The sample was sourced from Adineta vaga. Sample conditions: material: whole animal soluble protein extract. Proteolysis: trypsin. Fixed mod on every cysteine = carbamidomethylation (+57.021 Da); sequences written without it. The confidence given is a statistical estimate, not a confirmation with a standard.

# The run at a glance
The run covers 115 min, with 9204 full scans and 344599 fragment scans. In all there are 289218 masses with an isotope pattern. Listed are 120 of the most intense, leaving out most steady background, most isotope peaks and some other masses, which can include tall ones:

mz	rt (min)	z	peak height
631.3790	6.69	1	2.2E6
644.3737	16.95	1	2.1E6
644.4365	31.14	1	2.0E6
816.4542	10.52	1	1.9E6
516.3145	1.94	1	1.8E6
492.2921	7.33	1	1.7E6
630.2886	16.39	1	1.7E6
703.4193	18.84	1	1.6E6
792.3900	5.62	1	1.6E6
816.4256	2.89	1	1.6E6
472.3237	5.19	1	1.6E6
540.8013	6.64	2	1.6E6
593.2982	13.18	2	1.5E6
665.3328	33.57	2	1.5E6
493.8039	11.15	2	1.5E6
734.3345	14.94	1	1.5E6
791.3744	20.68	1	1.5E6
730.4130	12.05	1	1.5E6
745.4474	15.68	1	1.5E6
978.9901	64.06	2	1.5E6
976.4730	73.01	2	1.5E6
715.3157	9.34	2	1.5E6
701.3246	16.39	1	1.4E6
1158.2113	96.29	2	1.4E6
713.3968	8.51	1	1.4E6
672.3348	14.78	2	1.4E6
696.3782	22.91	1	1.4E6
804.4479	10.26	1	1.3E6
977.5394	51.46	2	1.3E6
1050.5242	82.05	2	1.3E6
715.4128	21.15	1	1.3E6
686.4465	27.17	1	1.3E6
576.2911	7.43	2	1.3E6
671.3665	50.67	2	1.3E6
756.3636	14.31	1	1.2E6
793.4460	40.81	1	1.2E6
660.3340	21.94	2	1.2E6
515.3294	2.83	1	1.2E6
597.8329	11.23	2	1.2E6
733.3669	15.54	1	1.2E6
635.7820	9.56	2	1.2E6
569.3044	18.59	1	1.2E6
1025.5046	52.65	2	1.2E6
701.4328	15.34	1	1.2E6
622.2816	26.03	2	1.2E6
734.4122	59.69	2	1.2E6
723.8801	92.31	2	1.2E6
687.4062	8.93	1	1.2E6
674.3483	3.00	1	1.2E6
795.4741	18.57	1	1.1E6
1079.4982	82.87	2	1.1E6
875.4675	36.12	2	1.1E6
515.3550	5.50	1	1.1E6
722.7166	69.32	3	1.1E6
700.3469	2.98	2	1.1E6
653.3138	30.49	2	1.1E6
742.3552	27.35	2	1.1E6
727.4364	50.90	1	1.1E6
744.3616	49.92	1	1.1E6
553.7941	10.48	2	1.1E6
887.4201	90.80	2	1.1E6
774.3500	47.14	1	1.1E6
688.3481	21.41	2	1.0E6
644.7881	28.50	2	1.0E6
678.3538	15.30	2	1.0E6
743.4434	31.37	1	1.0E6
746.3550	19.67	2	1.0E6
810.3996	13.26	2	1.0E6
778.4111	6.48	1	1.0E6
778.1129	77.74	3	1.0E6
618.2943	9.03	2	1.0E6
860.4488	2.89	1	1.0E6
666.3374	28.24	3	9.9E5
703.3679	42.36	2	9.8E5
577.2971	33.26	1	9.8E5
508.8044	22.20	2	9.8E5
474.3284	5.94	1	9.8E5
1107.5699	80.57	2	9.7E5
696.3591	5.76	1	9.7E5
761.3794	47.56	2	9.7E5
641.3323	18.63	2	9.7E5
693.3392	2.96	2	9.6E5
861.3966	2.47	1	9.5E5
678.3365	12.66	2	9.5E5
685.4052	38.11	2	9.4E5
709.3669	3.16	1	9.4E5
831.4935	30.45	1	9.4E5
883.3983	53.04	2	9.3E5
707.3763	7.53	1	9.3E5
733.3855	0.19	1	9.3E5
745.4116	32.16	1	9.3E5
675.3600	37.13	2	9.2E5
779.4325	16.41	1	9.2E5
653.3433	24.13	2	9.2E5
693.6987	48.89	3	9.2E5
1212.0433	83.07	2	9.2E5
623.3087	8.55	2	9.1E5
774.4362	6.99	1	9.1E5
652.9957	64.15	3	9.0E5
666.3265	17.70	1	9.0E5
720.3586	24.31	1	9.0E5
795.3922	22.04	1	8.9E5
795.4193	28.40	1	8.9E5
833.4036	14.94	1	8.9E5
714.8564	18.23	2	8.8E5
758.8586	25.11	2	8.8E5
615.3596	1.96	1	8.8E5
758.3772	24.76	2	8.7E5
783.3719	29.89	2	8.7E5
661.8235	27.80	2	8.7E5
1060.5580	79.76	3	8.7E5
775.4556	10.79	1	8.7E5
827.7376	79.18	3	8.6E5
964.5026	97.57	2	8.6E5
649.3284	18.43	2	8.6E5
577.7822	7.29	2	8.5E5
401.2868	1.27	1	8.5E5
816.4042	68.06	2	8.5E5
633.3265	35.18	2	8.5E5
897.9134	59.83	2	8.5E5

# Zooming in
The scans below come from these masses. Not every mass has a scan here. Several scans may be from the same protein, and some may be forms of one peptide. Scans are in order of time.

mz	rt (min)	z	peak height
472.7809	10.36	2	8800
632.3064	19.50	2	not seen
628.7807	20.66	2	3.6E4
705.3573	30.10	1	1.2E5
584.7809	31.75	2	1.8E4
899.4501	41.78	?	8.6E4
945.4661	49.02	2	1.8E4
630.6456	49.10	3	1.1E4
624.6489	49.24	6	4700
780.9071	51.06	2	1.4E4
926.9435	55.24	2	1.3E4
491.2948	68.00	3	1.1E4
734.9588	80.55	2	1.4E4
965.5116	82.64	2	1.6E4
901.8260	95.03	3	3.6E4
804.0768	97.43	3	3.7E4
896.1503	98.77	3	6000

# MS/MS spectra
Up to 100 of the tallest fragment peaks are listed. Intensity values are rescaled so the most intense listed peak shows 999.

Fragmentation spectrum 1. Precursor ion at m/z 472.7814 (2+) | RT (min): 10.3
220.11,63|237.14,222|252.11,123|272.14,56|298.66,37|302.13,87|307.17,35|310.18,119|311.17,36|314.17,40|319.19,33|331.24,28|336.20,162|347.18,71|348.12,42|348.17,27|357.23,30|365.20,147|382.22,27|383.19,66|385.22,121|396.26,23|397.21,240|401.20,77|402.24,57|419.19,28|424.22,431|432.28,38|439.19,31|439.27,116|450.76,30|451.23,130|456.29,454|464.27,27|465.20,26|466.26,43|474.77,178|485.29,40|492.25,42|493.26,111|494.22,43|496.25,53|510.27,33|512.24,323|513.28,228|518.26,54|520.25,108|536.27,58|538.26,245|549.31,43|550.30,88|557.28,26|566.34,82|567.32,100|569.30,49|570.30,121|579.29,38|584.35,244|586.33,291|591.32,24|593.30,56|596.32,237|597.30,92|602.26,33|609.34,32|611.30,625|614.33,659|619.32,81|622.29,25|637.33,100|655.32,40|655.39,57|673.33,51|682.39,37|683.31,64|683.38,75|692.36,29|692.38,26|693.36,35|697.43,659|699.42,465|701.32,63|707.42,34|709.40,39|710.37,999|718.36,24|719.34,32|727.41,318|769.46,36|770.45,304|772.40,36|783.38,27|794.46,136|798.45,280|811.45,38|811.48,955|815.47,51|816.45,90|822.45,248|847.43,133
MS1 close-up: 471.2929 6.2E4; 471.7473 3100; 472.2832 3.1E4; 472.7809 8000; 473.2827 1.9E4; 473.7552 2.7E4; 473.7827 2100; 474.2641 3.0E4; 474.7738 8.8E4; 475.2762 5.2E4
Peptide: RDLQTLAK, very strong
Protein: Uncharacterized protein (EDS130_LOCUS11865, A0A813Z1H0, Adineta ricciae)
Peak labels:
272.14 → b(2)+
298.66 → b(5)-H2O++
331.24 → y(3)+
357.23 → a(3)+
385.22 → b(3)+
432.28 → y(4)+
464.27 → precursor-NH3++
485.29 → a(4)+
496.25 → b(4)-NH3+
513.28 → b(4)+
586.33 → a(5)+
596.32 → b(5)-H2O+
597.30 → b(5)-NH3+
614.33 → b(5)+
699.42 → a(6)+
709.40 → b(6)-H2O+
710.37 → b(6)-NH3+
727.41 → b(6)+
770.45 → y(7)-H2O+
798.45 → b(7)+
Apparently also in the isolation window: VHVVDSYK, 2+, precursor 473.76. Ions: b(2)+ 237.14, y(2)+ 310.18, b(3)+ 336.20, y(3)+ 397.21, y(4)+ 512.24, b(5)+ 550.30, y(5)+ 611.30, b(6)+ 637.33, y(7)+ 847.43

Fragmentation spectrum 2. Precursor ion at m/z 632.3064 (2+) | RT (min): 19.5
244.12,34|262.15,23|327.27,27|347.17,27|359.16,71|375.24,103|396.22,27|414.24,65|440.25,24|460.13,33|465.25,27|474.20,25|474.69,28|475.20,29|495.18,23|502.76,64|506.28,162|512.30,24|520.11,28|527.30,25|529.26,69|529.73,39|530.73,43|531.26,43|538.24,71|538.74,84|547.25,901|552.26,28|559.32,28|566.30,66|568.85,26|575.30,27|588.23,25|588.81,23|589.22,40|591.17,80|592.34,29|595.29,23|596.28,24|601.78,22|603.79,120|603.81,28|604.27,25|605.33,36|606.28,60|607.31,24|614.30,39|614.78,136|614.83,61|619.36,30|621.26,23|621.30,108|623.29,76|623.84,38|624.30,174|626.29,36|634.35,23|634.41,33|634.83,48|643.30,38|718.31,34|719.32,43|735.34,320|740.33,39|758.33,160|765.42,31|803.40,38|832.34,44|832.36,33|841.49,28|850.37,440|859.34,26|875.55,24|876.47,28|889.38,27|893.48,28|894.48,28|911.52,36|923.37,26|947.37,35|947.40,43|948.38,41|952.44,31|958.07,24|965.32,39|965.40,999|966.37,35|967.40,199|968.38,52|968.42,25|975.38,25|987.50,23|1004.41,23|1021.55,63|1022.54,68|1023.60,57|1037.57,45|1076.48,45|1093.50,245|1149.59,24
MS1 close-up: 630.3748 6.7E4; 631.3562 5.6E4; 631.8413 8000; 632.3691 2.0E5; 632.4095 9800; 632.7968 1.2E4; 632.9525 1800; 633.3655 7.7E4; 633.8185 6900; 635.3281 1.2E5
Peptide: GIKDDNN[Deamidated]MISR, very strong
Protein: a variant or close relative of Uncharacterized protein (EDS130_LOCUS11865, A0A813Z1H0, Adineta ricciae)
Peak labels:
262.15 → y(2)+
359.16 → int KDD
375.24 → y(3)+
396.22 → b(4)-H2O+
414.24 → b(4)+
474.20 → y(8)-H2O++
474.69 → y(8)-NH3++
506.28 → y(4)+
529.26 → b(5)+
538.24 → y(9)-H2O++
538.74 → y(9)-NH3++
547.25 → y(9)++
603.79 → y(10)++
604.27 → y(5)-NH3+
621.30 → y(5)+
623.29 → precursor-H2O++
643.30 → b(6)+
718.31 → y(6)-NH3+
735.34 → y(6)+
758.33 → b(7)+
832.36 → y(7)-H2O+
850.37 → y(7)+
889.38 → b(8)+
947.40 → y(8)-H2O+
948.38 → y(8)-NH3+
965.40 → y(8)+
1076.48 → y(9)-NH3+
1093.50 → y(9)+

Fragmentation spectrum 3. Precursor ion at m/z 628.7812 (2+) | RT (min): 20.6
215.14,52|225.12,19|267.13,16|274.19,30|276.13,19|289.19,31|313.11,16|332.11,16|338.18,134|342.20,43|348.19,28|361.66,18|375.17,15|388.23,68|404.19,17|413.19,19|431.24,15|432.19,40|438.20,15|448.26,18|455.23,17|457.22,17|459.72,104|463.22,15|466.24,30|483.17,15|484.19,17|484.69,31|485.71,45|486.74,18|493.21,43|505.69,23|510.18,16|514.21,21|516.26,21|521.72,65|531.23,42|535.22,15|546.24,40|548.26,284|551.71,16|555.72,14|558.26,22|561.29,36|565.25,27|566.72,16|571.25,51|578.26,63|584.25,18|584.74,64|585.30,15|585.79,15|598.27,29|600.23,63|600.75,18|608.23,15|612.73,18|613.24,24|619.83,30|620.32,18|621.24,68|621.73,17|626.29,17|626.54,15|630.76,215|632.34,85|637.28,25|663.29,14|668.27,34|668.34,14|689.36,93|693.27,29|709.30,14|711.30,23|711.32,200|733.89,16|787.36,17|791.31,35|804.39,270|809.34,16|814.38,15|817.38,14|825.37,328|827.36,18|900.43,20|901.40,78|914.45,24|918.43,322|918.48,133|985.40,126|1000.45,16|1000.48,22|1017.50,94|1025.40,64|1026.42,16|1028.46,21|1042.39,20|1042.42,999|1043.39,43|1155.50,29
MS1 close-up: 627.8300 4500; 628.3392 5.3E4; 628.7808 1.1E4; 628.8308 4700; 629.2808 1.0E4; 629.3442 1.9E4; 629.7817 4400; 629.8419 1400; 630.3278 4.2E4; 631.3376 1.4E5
Peptide: TIGCNYCNVR, very strong
Protein: Uncharacterized protein (EDS130_LOCUS11865, A0A813Z1H0, Adineta ricciae)
Peak labels:
215.14 → b(2)+
274.19 → y(2)+
388.23 → y(3)+
413.19 → y(6)++
432.19 → b(4)+
484.69 → y(7)-NH3++
493.21 → y(7)++
521.72 → y(8)++
531.23 → y(4)-NH3+
546.24 → b(5)+
548.26 → y(4)+
578.26 → y(9)++
709.30 → b(6)+
711.32 → y(5)+
825.37 → y(6)+
985.40 → y(7)+
1025.40 → y(8)-NH3+
1042.42 → y(8)+
1155.50 → y(9)+

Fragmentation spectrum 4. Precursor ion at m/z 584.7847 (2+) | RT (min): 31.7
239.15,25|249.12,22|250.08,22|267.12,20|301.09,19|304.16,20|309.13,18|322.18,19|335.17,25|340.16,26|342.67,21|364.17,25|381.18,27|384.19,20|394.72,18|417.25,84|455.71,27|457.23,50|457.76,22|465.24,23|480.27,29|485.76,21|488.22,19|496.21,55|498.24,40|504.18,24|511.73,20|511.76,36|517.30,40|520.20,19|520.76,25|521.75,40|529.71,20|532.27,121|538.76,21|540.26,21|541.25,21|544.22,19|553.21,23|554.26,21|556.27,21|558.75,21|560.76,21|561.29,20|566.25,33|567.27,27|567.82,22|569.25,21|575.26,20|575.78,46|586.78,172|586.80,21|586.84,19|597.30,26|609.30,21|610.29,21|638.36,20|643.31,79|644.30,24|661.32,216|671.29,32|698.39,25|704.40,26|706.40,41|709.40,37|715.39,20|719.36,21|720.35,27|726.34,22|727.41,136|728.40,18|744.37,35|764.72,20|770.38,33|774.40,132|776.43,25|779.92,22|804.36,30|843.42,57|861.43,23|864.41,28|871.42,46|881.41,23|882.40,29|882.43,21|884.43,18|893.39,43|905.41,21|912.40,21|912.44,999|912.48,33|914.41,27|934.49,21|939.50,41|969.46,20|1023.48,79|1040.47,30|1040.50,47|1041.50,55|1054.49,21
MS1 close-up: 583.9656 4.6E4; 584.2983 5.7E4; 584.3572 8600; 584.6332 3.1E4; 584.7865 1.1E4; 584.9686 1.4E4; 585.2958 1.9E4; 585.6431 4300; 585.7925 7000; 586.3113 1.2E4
Peptide: not identified

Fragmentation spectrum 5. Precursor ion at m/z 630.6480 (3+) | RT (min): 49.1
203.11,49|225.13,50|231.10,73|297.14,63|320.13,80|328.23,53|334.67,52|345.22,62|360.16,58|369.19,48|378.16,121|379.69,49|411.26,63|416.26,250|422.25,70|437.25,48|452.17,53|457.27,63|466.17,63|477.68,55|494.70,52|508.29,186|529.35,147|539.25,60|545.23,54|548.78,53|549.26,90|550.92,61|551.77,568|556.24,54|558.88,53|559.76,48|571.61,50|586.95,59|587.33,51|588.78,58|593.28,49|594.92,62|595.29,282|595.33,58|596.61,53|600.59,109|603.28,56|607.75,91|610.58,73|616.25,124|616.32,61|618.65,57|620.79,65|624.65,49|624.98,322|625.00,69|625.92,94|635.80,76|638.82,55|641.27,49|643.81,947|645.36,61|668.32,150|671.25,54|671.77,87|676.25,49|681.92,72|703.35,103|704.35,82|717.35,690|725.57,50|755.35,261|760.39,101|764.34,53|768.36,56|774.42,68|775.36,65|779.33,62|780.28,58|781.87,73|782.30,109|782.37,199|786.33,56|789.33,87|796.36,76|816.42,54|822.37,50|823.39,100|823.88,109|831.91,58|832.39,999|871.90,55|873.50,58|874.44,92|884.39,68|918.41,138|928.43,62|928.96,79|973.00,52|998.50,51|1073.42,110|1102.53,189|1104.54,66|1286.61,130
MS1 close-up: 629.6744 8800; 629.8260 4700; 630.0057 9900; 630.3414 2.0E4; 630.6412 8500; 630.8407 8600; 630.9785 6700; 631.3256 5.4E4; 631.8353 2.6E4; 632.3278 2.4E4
Peptide: LITEFPSPMNDKNEVR, strong
Protein: Uncharacterized protein (EDS130_LOCUS11865, A0A813Z1H0, Adineta ricciae)
Peak labels:
231.10 → int TE
360.16 → int TEF-H2O
378.16 → int TEF
457.27 → b(4)+
551.77 → y(9)++
595.29 → y(10)++
624.65 → precursor-H2O+++
624.98 → precursor-NH3+++
643.81 → y(11)++
645.36 → y(5)+
717.35 → y(12)++
760.39 → y(6)+
781.87 → y(13)++
823.39 → y(14)-H2O++
823.88 → y(14)-NH3++
832.39 → y(14)++
874.44 → y(7)+
998.50 → b(9)-H2O+
1102.53 → y(9)+
1286.61 → y(11)+

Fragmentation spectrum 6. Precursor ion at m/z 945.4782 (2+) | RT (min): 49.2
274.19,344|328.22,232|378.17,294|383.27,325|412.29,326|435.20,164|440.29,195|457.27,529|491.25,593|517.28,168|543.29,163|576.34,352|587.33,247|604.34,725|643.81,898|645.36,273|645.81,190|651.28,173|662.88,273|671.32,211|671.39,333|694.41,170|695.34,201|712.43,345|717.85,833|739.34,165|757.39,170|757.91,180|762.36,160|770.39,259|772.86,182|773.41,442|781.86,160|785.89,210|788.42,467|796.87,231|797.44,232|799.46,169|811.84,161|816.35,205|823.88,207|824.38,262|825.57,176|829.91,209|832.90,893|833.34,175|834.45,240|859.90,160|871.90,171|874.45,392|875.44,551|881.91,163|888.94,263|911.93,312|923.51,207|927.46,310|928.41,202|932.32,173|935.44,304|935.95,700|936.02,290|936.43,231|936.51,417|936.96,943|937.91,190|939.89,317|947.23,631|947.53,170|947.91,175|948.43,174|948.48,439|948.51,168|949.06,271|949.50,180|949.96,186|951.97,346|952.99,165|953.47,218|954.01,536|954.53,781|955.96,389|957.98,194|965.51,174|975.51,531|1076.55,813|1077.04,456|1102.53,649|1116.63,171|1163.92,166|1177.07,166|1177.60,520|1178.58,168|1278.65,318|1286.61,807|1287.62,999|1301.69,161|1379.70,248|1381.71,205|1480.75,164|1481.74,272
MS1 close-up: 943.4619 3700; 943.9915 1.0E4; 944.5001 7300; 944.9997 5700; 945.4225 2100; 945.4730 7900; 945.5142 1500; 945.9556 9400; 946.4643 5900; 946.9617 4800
The same neutral mass as scan 5, at another charge and at about the same time. Recurring here: that scan's b(4)+, y(5)+, y(7)+, y(9)+, y(11)+, y(11)++ and y(13)++.
Peptide: LITEFPSPMNDKNEVR, very strong
Protein: Uncharacterized protein (EDS130_LOCUS11865, A0A813Z1H0, Adineta ricciae)
Peak labels:
274.19 → y(2)+
328.22 → b(3)+
378.17 → int TEF
457.27 → b(4)+
491.25 → int ITEF
517.28 → y(4)+
576.34 → a(5)+
604.34 → b(5)+
643.81 → y(11)++
645.36 → y(5)+
770.39 → b(7)-H2O+
772.86 → y(13)-H2O++
781.86 → y(13)++
788.42 → b(7)+
823.88 → y(14)-NH3++
824.38 → y(14)-NH3++ M+1
874.45 → y(7)+
888.94 → y(15)++
936.96 → precursor-NH3++
1102.53 → y(9)+
1286.61 → y(11)+
1287.62 → y(11)+ M+1

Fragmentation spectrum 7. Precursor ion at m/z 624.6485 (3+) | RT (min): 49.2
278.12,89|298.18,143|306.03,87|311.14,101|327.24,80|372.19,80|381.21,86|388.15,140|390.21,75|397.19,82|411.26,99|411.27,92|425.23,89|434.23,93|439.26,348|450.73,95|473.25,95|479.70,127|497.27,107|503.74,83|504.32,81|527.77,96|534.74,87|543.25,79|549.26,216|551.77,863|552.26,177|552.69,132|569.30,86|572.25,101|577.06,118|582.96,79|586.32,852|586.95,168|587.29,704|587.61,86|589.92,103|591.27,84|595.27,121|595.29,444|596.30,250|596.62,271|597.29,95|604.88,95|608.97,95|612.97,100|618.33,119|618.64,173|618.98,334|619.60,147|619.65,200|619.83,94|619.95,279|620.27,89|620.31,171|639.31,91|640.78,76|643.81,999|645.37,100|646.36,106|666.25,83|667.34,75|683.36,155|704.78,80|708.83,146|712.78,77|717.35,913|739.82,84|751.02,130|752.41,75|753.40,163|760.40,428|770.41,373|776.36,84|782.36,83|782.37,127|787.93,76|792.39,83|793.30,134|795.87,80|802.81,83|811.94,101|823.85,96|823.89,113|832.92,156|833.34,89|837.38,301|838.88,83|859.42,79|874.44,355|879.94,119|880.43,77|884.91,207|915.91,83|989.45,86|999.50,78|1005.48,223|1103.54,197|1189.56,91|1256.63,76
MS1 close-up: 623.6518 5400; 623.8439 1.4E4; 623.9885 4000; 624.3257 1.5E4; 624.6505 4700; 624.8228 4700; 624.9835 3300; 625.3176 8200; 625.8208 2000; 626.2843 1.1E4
Against scan 5, this peptide measures about 18.00 Da lighter. The peaks in common include scan 5's y(5)+, y(6)+, y(7)+, y(9)++, y(10)++, y(11)++ and y(12)++. Shifted by that mass: that scan's b(4)+ to 439.26.
Peptide: LIT[Dehydrated]EFPSPMNDKNEVR, weak / LITE[Dehydrated]FPSPMNDKNEVR, very weak
The doubt is over which residue is modified.
Protein: Uncharacterized protein (EDS130_LOCUS11865, A0A813Z1H0, Adineta ricciae)
Peak labels, taking the likeliest candidate:
372.19 → y(6)-NH3++
439.26 → b(4)+
543.25 → y(9)-NH3++
549.26 → y(14)+++
551.77 → y(9)++
586.32 → b(5)+
586.95 → y(15)+++
595.29 → y(10)++
618.64 → precursor-H2O+++
618.98 → precursor-NH3+++
643.81 → y(11)++
645.37 → y(5)+
708.83 → y(12)-NH3++
717.35 → y(12)++
760.40 → y(6)+
770.41 → b(7)+
874.44 → y(7)+
879.94 → y(15)++
1005.48 → y(8)+
1189.56 → y(10)+

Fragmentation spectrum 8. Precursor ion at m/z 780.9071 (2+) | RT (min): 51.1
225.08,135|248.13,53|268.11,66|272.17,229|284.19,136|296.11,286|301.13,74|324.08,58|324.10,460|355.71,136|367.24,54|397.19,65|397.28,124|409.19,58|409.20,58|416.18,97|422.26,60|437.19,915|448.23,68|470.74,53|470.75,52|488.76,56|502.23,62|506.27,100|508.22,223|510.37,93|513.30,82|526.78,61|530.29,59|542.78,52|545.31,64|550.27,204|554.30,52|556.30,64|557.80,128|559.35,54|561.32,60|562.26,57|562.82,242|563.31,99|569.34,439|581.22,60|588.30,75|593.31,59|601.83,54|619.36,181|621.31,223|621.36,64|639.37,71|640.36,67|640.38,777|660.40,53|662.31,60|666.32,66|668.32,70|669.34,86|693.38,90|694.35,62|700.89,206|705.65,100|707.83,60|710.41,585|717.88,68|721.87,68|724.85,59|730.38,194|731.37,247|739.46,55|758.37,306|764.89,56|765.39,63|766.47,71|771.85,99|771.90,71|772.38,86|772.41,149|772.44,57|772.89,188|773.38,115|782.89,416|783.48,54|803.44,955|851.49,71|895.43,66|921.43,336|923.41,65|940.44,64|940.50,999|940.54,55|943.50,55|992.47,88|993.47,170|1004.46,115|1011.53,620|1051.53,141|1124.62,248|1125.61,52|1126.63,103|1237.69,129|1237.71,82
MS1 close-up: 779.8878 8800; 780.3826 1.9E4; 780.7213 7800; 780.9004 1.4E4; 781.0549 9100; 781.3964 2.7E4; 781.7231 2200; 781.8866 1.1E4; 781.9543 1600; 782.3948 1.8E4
Peptide: ELVNALYHFAMPR, weak
Protein: SZT2-like protein (EDS130_LOCUS1475, A0A813NKQ4, Adineta ricciae), if the peptide is right
Peak labels:
272.17 → y(2)+
470.74 → b(8)++
621.31 → y(5)+
640.36 → b(6)+
758.37 → y(6)+
771.90 → precursor-H2O++
772.38 → precursor-NH3++
803.44 → b(7)+
921.43 → y(7)+
940.50 → b(8)+

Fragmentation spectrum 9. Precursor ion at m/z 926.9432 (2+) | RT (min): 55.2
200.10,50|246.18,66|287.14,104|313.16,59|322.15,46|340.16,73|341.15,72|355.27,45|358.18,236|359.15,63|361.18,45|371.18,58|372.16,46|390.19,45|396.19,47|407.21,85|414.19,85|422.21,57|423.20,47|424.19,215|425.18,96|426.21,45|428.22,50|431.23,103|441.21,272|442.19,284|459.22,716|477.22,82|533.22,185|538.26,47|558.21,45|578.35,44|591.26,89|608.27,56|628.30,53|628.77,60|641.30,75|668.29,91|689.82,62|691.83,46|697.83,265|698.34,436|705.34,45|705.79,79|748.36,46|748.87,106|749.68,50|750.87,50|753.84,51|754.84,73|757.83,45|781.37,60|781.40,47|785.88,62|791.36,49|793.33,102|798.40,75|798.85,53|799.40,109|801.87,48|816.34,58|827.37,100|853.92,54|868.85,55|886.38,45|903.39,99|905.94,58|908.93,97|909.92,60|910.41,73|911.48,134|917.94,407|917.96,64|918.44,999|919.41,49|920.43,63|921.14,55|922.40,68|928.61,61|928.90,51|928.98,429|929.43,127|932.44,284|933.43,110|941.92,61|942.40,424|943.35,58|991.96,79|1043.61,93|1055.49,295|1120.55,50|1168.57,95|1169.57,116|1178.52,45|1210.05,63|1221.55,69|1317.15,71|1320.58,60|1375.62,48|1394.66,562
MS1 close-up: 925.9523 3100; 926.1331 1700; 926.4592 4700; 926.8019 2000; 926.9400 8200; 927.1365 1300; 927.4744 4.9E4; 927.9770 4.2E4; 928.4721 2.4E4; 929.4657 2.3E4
Peptide: QASATPEIIDEYQSMR[Methyl], moderate / QASATPEIIDE[Methyl]YQSMR, very weak
The doubt is over which residue is modified.
Protein: Uncharacterized protein (EDS130_LOCUS11865, A0A813Z1H0, Adineta ricciae)
Peak labels, taking the likeliest candidate:
200.10 → b(2)+
287.14 → b(3)+
340.16 → b(4)-H2O+
341.15 → b(4)-NH3+
358.18 → b(4)+
407.21 → y(3)+
431.23 → a(5)+
441.21 → b(5)-H2O+
442.19 → b(5)-NH3+
459.22 → b(5)+
538.26 → b(6)-H2O+
668.29 → b(7)-NH3+
697.83 → y(11)++
698.34 → y(5)+
748.36 → y(12)++
781.37 → b(8)-NH3+
798.40 → b(8)+
827.37 → y(6)+
911.48 → b(9)+
917.94 → precursor-H2O++
918.44 → precursor-NH3++
942.40 → y(7)+
1055.49 → y(8)+
1168.57 → y(9)+
1169.57 → y(9)+ M+1
1394.66 → y(11)+

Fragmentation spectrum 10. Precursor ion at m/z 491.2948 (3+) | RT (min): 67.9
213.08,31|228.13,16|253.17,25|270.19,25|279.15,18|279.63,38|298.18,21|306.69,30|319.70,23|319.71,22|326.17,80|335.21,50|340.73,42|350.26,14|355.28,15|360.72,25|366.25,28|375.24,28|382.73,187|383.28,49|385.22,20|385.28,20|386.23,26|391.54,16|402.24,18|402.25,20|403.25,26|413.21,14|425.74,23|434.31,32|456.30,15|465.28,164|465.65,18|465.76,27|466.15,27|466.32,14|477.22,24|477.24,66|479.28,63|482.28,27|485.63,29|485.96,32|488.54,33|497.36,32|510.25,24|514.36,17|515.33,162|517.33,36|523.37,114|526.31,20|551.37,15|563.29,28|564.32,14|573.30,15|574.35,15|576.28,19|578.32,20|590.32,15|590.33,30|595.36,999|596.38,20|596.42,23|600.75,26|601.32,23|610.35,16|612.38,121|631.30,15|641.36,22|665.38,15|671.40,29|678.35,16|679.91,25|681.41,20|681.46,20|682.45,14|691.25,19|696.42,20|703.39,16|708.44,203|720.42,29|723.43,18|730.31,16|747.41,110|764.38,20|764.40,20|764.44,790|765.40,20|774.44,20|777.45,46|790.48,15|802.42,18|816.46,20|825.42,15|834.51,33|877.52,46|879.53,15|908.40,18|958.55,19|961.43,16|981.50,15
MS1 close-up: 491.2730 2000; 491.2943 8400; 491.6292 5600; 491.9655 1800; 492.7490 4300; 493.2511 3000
Peptide: no reliable match

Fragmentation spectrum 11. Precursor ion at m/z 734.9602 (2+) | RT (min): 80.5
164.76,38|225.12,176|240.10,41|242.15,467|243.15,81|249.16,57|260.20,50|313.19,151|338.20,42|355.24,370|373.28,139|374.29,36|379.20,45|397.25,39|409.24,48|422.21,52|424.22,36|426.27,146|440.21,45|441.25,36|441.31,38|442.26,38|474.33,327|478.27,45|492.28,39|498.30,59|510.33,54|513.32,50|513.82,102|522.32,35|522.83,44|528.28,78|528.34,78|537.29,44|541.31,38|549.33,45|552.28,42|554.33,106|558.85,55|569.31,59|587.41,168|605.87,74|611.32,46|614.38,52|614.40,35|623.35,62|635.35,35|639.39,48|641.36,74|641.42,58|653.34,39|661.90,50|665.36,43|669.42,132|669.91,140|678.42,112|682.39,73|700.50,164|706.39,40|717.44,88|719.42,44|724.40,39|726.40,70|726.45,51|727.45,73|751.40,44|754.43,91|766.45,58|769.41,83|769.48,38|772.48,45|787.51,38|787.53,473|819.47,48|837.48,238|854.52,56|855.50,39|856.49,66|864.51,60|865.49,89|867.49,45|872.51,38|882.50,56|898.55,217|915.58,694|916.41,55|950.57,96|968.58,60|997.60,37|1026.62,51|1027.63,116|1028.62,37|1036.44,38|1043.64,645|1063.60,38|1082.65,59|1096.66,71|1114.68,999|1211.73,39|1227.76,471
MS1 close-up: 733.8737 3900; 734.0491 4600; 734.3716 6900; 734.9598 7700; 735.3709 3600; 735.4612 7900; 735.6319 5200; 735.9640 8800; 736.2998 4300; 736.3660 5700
Peptide: LQIAQQSLLTLLK, moderate / IQIAQQSLLTLLK, very weak
I/L variants: identical fragment masses.
Protein: Uncharacterized protein (EDS130_LOCUS11865, A0A813Z1H0, Adineta ricciae)
Peak labels, taking the likeliest candidate:
225.12 → b(2)-NH3+
242.15 → b(2)+
260.20 → y(2)+
313.19 → int QIA
338.20 → b(3)-NH3+
355.24 → b(3)+
373.28 → y(3)+
409.24 → b(4)-NH3+
426.27 → b(4)+
441.25 → int QIAQ
474.33 → y(4)+
513.32 → y(9)-H2O++
513.82 → y(9)-NH3++
522.32 → y(9)++
522.83 → y(9)++ M+1
549.33 → y(10)-NH3++
554.33 → b(5)+
587.41 → y(5)+
605.87 → y(11)-NH3++
614.38 → y(11)++
665.36 → b(6)-NH3+
669.42 → y(12)-H2O++
669.91 → y(12)-NH3++
678.42 → y(12)++
682.39 → b(6)+
700.50 → y(6)+
726.45 → precursor-NH3++
751.40 → b(7)-H2O+
769.41 → b(7)+
787.53 → y(7)+
864.51 → b(8)-H2O+
865.49 → b(8)-NH3+
882.50 → b(8)+
898.55 → y(8)-NH3+
915.58 → y(8)+
1026.62 → y(9)-NH3+
1043.64 → y(9)+
1096.66 → y(10)-H2O+
1114.68 → y(10)+
1227.76 → y(11)+

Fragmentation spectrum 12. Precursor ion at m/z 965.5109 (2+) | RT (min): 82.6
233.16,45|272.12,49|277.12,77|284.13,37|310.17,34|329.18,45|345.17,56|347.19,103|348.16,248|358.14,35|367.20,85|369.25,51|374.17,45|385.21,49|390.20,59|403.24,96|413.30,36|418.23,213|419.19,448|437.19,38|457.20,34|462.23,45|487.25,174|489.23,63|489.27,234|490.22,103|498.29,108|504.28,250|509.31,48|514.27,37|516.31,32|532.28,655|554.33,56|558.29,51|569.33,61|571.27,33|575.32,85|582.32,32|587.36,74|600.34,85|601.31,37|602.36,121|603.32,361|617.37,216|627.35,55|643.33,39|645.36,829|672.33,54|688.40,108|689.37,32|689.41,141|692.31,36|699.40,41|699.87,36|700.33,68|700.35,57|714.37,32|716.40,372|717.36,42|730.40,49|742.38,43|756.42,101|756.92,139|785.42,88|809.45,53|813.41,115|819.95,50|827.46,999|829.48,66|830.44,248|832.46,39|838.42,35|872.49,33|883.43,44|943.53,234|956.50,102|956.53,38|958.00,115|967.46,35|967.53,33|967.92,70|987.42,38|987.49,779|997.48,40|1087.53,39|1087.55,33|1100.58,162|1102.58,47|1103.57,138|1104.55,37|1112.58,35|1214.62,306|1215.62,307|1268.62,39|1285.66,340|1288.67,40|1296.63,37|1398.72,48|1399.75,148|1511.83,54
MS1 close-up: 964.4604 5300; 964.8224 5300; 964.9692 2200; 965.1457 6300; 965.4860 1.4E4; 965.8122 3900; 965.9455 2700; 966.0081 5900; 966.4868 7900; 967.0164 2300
Peptide: FEAALLANLCPQLAAEAK, very strong
Protein: RNA polymerase Rpb4/RPC9 core domain-containing protein (EDS130_LOCUS35256, A0A815JUL8, Adineta ricciae)
Peak labels:
272.12 → int EAA
277.12 → b(2)+
329.18 → y(3)-H2O+
347.19 → y(3)+
348.16 → b(3)+
369.25 → int AALL
418.23 → y(4)+
419.19 → b(4)+
489.27 → y(5)+
504.28 → a(5)+
514.27 → b(5)-H2O+
532.28 → b(5)+
602.36 → y(6)+
617.37 → a(6)+
627.35 → b(6)-H2O+
643.33 → y(12)++
645.36 → b(6)+
688.40 → a(7)+
699.87 → y(13)++
716.40 → b(7)+
730.40 → y(7)+
756.42 → y(14)++
756.92 → y(14)++ M+1
809.45 → y(8)-H2O+
813.41 → b(8)-NH3+
827.46 → y(8)+
830.44 → b(8)+
943.53 → b(9)+
956.50 → precursor-H2O++
987.49 → y(9)+
1100.58 → y(10)+
1103.57 → b(10)+
1214.62 → y(11)+
1215.62 → y(11)+ M+1
1268.62 → y(12)-NH3+
1285.66 → y(12)+
1398.72 → y(13)+
1511.83 → y(14)+

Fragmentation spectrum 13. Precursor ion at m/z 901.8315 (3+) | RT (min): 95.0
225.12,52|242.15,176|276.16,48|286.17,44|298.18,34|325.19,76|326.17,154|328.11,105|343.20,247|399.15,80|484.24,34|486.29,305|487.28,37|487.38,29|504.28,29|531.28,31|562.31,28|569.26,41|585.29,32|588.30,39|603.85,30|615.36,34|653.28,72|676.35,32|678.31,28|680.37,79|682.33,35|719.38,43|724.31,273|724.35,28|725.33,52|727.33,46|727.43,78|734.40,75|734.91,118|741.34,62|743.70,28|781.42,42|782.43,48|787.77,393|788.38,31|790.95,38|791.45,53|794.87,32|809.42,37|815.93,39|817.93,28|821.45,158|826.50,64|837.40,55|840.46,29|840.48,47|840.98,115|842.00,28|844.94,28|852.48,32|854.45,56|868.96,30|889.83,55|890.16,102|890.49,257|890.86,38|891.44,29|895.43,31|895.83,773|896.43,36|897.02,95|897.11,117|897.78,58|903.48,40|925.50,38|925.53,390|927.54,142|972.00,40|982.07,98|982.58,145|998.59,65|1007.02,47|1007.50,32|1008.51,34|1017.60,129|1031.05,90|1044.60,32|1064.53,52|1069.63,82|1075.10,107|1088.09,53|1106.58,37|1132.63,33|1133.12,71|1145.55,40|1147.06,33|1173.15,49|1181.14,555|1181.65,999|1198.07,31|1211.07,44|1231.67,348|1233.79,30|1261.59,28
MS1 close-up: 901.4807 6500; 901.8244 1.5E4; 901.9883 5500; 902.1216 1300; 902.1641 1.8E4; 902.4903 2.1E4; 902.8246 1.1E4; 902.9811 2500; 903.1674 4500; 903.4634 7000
Peptide: QLTPDDALGIVLFNHAATVLQPIEK, very strong
Protein: a variant or close relative of Uncharacterized protein (EDS130_LOCUS11865, A0A813Z1H0, Adineta ricciae)
Peak labels:
225.12 → b(2)-NH3+
242.15 → b(2)+
276.16 → y(2)+
325.19 → b(3)-H2O+
326.17 → b(3)-NH3+
328.11 → int PDD
343.20 → b(3)+
399.15 → int PDDA
486.29 → y(4)+
603.85 → y(11)++
653.28 → b(6)-NH3+
724.31 → b(7)-NH3+
727.43 → y(6)+
734.40 → y(13)++
734.91 → y(13)++ M+1
741.34 → b(7)+
782.43 → y(14)-NH3++
787.77 → y(22)+++
790.95 → y(14)++
791.45 → y(14)++ M+1
809.42 → b(15)-NH3++
817.93 → b(15)++
821.45 → y(23)+++
826.50 → y(7)+
837.40 → b(8)-NH3+
840.48 → y(15)++
844.94 → b(16)-NH3++
895.83 → precursor-H2O+++
897.02 → y(16)++
925.53 → y(17)++
927.54 → y(8)+
982.07 → y(18)++
982.58 → y(18)++ M+1
998.59 → y(9)+
1007.50 → b(10)-NH3+
1008.51 → b(10)-NH3+ M+1
1017.60 → y(19)++
1069.63 → y(10)+
1075.10 → y(20)++
1106.58 → b(11)-NH3+
1132.63 → y(21)++
1181.14 → y(22)++
1181.65 → y(22)++ M+1
1231.67 → y(23)++

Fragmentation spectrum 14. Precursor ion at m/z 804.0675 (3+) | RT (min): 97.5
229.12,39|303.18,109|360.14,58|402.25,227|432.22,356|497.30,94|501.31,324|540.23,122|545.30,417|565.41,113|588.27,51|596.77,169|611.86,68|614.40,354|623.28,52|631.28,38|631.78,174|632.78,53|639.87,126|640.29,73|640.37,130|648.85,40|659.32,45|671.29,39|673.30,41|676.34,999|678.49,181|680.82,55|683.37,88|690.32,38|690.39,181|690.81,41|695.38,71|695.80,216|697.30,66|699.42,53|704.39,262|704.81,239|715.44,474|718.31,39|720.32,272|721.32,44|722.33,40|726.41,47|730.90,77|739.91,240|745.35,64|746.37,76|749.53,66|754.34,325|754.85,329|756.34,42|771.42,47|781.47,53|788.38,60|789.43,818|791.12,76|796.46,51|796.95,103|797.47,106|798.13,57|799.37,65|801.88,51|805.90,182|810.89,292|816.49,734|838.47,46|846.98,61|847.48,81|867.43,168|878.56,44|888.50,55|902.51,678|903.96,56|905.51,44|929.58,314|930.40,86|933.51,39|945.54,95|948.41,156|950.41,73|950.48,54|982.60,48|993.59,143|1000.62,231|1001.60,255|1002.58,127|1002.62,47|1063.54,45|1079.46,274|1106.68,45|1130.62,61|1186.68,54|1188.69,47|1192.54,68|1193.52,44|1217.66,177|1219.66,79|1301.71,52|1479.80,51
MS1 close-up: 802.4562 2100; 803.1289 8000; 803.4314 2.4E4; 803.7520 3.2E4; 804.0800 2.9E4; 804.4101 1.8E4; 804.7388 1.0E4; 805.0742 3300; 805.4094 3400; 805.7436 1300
Peptide: EFDKAEPMMISEVLLMLEQR picked at isotope +1, strong
Protein: RNA polymerase Rpb4/RPC9 core domain-containing protein (BJG266_LOCUS4301, A0A819G8S7, Adineta steineri)
Peak labels:
229.12 → int EV
303.18 → y(2)+
360.14 → int PMM
432.22 → y(3)+
540.23 → b(9)++
545.30 → y(4)+
596.77 → b(10)++
631.28 → b(11)-H2O++
631.78 → b(11)-NH3++
640.29 → b(11)++
659.32 → y(5)-NH3+
676.34 → y(5)+
695.80 → b(12)-H2O++
704.81 → b(12)++
720.32 → b(6)+
754.34 → b(13)++
754.85 → b(13)++ M+1
771.42 → y(6)-H2O+
789.43 → y(6)+
799.37 → b(7)-H2O+
801.88 → b(14)-H2O++
810.89 → b(14)++
867.43 → b(15)++
902.51 → y(7)+
930.40 → b(8)-H2O+
948.41 → b(8)+
1079.46 → b(9)+
1130.62 → y(9)+
1192.54 → b(10)+
1217.66 → y(10)+
Apparently also in the isolation window: KPLLIIAEDIDGEALTTLVLNR, 3+, precursor 803.13. Ions: y(3)+ 402.25, y(4)+ 501.31, b(5)+ 565.41, y(5)+ 614.40, b(6)+ 678.49, y(6)+ 715.44, b(7)+ 749.53, y(7)+ 816.49, y(8)+ 929.58, b(9)+ 993.59, y(9)+ 1000.62, b(10)+ 1106.68, y(11)+ 1186.68, y(12)+ 1301.71

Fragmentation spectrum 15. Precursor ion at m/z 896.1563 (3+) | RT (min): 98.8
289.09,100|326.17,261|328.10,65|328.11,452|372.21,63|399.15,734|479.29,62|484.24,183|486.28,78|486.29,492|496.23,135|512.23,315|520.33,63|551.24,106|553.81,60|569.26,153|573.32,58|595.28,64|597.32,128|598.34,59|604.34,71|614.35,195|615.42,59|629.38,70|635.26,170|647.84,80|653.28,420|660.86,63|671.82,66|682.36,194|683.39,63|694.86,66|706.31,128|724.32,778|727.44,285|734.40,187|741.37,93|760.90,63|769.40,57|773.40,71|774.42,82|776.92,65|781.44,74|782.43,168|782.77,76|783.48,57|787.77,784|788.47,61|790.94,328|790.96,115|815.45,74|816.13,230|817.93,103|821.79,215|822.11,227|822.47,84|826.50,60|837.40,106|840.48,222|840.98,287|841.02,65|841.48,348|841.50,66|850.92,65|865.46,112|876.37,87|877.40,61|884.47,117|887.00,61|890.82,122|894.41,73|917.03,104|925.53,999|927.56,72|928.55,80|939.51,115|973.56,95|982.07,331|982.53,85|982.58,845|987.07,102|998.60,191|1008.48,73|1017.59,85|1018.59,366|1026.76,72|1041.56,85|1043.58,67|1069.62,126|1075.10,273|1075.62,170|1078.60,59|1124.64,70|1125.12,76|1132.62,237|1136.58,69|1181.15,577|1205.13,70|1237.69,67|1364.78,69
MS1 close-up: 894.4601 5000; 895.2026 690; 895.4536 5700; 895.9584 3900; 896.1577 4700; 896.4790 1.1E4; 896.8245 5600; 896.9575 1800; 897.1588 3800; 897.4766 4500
Relative to scan 13, this peptide measures about 17.03 Da lighter. The peaks in common include that scan's y(15)++, y(17)++, y(18)++, y(19)++, y(20)++, y(21)++, y(22)++ and y(22)+++. Moved by the same mass: that scan's b(3)+ to 326.17, b(7)+ to 724.32.
Peptide: [Gln->pyro-Glu]-QLTPDDALGIVLFNHAATVLQPIEK, very strong
Protein: a variant or close relative of Uncharacterized protein (EDS130_LOCUS11865, A0A813Z1H0, Adineta ricciae)
Peak labels:
326.17 → b(3)+
328.11 → int PDD
372.21 → y(3)-NH3+
399.15 → int PDDA
486.29 → y(4)+
512.23 → int PDDAL
569.26 → int PDDALG
597.32 → y(5)-NH3+
614.35 → y(5)+
635.26 → b(6)-H2O+
653.28 → b(6)+
660.86 → y(12)++
706.31 → b(7)-H2O+
724.32 → b(7)+
727.44 → y(6)+
734.40 → y(13)++
782.43 → y(14)-NH3++
787.77 → y(22)+++
790.94 → y(14)++
826.50 → y(7)+
837.40 → b(8)+
840.48 → y(15)++
840.98 → y(15)++ M+1
841.48 → y(15)++ M+2
894.41 → b(9)+
925.53 → y(17)++
927.56 → y(8)+
973.56 → y(18)-NH3++
982.07 → y(18)++
998.60 → y(9)+
1017.59 → y(19)++
1069.62 → y(10)+
1075.10 → y(20)++
1132.62 → y(21)++
1181.15 → y(22)++

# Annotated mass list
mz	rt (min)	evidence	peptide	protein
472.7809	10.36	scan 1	RDLQTLAK	Uncharacterized protein (A0A813Z1H0)
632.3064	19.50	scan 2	GIKDDNN[Deamidated]MISR	a variant or close relative of Uncharacterized protein (A0A813Z1H0)
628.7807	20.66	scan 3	TIGCNYCNVR	Uncharacterized protein (A0A813Z1H0)
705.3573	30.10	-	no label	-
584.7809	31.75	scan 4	no label	-
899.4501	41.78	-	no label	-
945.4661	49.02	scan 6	LITEFPSPMNDKNEVR	Uncharacterized protein (A0A813Z1H0)
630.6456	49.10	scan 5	LITEFPSPMNDKNEVR	Uncharacterized protein (A0A813Z1H0)
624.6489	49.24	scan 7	LIT[Dehydrated]EFPSPMNDKNEVR (site uncertain)	Uncharacterized protein (A0A813Z1H0)
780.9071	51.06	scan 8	ELVNALYHFAMPR (uncertain)	SZT2-like protein (A0A813NKQ4), if the peptide is right
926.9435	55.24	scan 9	QASATPEIIDEYQSMR[Methyl] (site uncertain)	Uncharacterized protein (A0A813Z1H0)
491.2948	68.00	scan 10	no label	-
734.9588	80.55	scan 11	LQIAQQSLLTLLK (I or L uncertain)	Uncharacterized protein (A0A813Z1H0)
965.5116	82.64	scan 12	FEAALLANLCPQLAAEAK	RNA polymerase Rpb4/RPC9 core domain-containing protein (A0A815JUL8)
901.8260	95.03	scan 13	QLTPDDALGIVLFNHAATVLQPIEK	a variant or close relative of Uncharacterized protein (A0A813Z1H0)
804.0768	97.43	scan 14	EFDKAEPMMISEVLLMLEQR picked at isotope +1	RNA polymerase Rpb4/RPC9 core domain-containing protein (A0A819G8S7)
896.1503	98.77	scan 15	[Gln->pyro-Glu]-QLTPDDALGIVLFNHAATVLQPIEK	a variant or close relative of Uncharacterized protein (A0A813Z1H0)

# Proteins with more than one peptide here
- Scans 1, 2, 3, 5, 6, 7, 9, 11, 13 and 15: 7 peptides of Uncharacterized protein (EDS130_LOCUS11865, A0A813Z1H0, Adineta ricciae) or of its close relatives.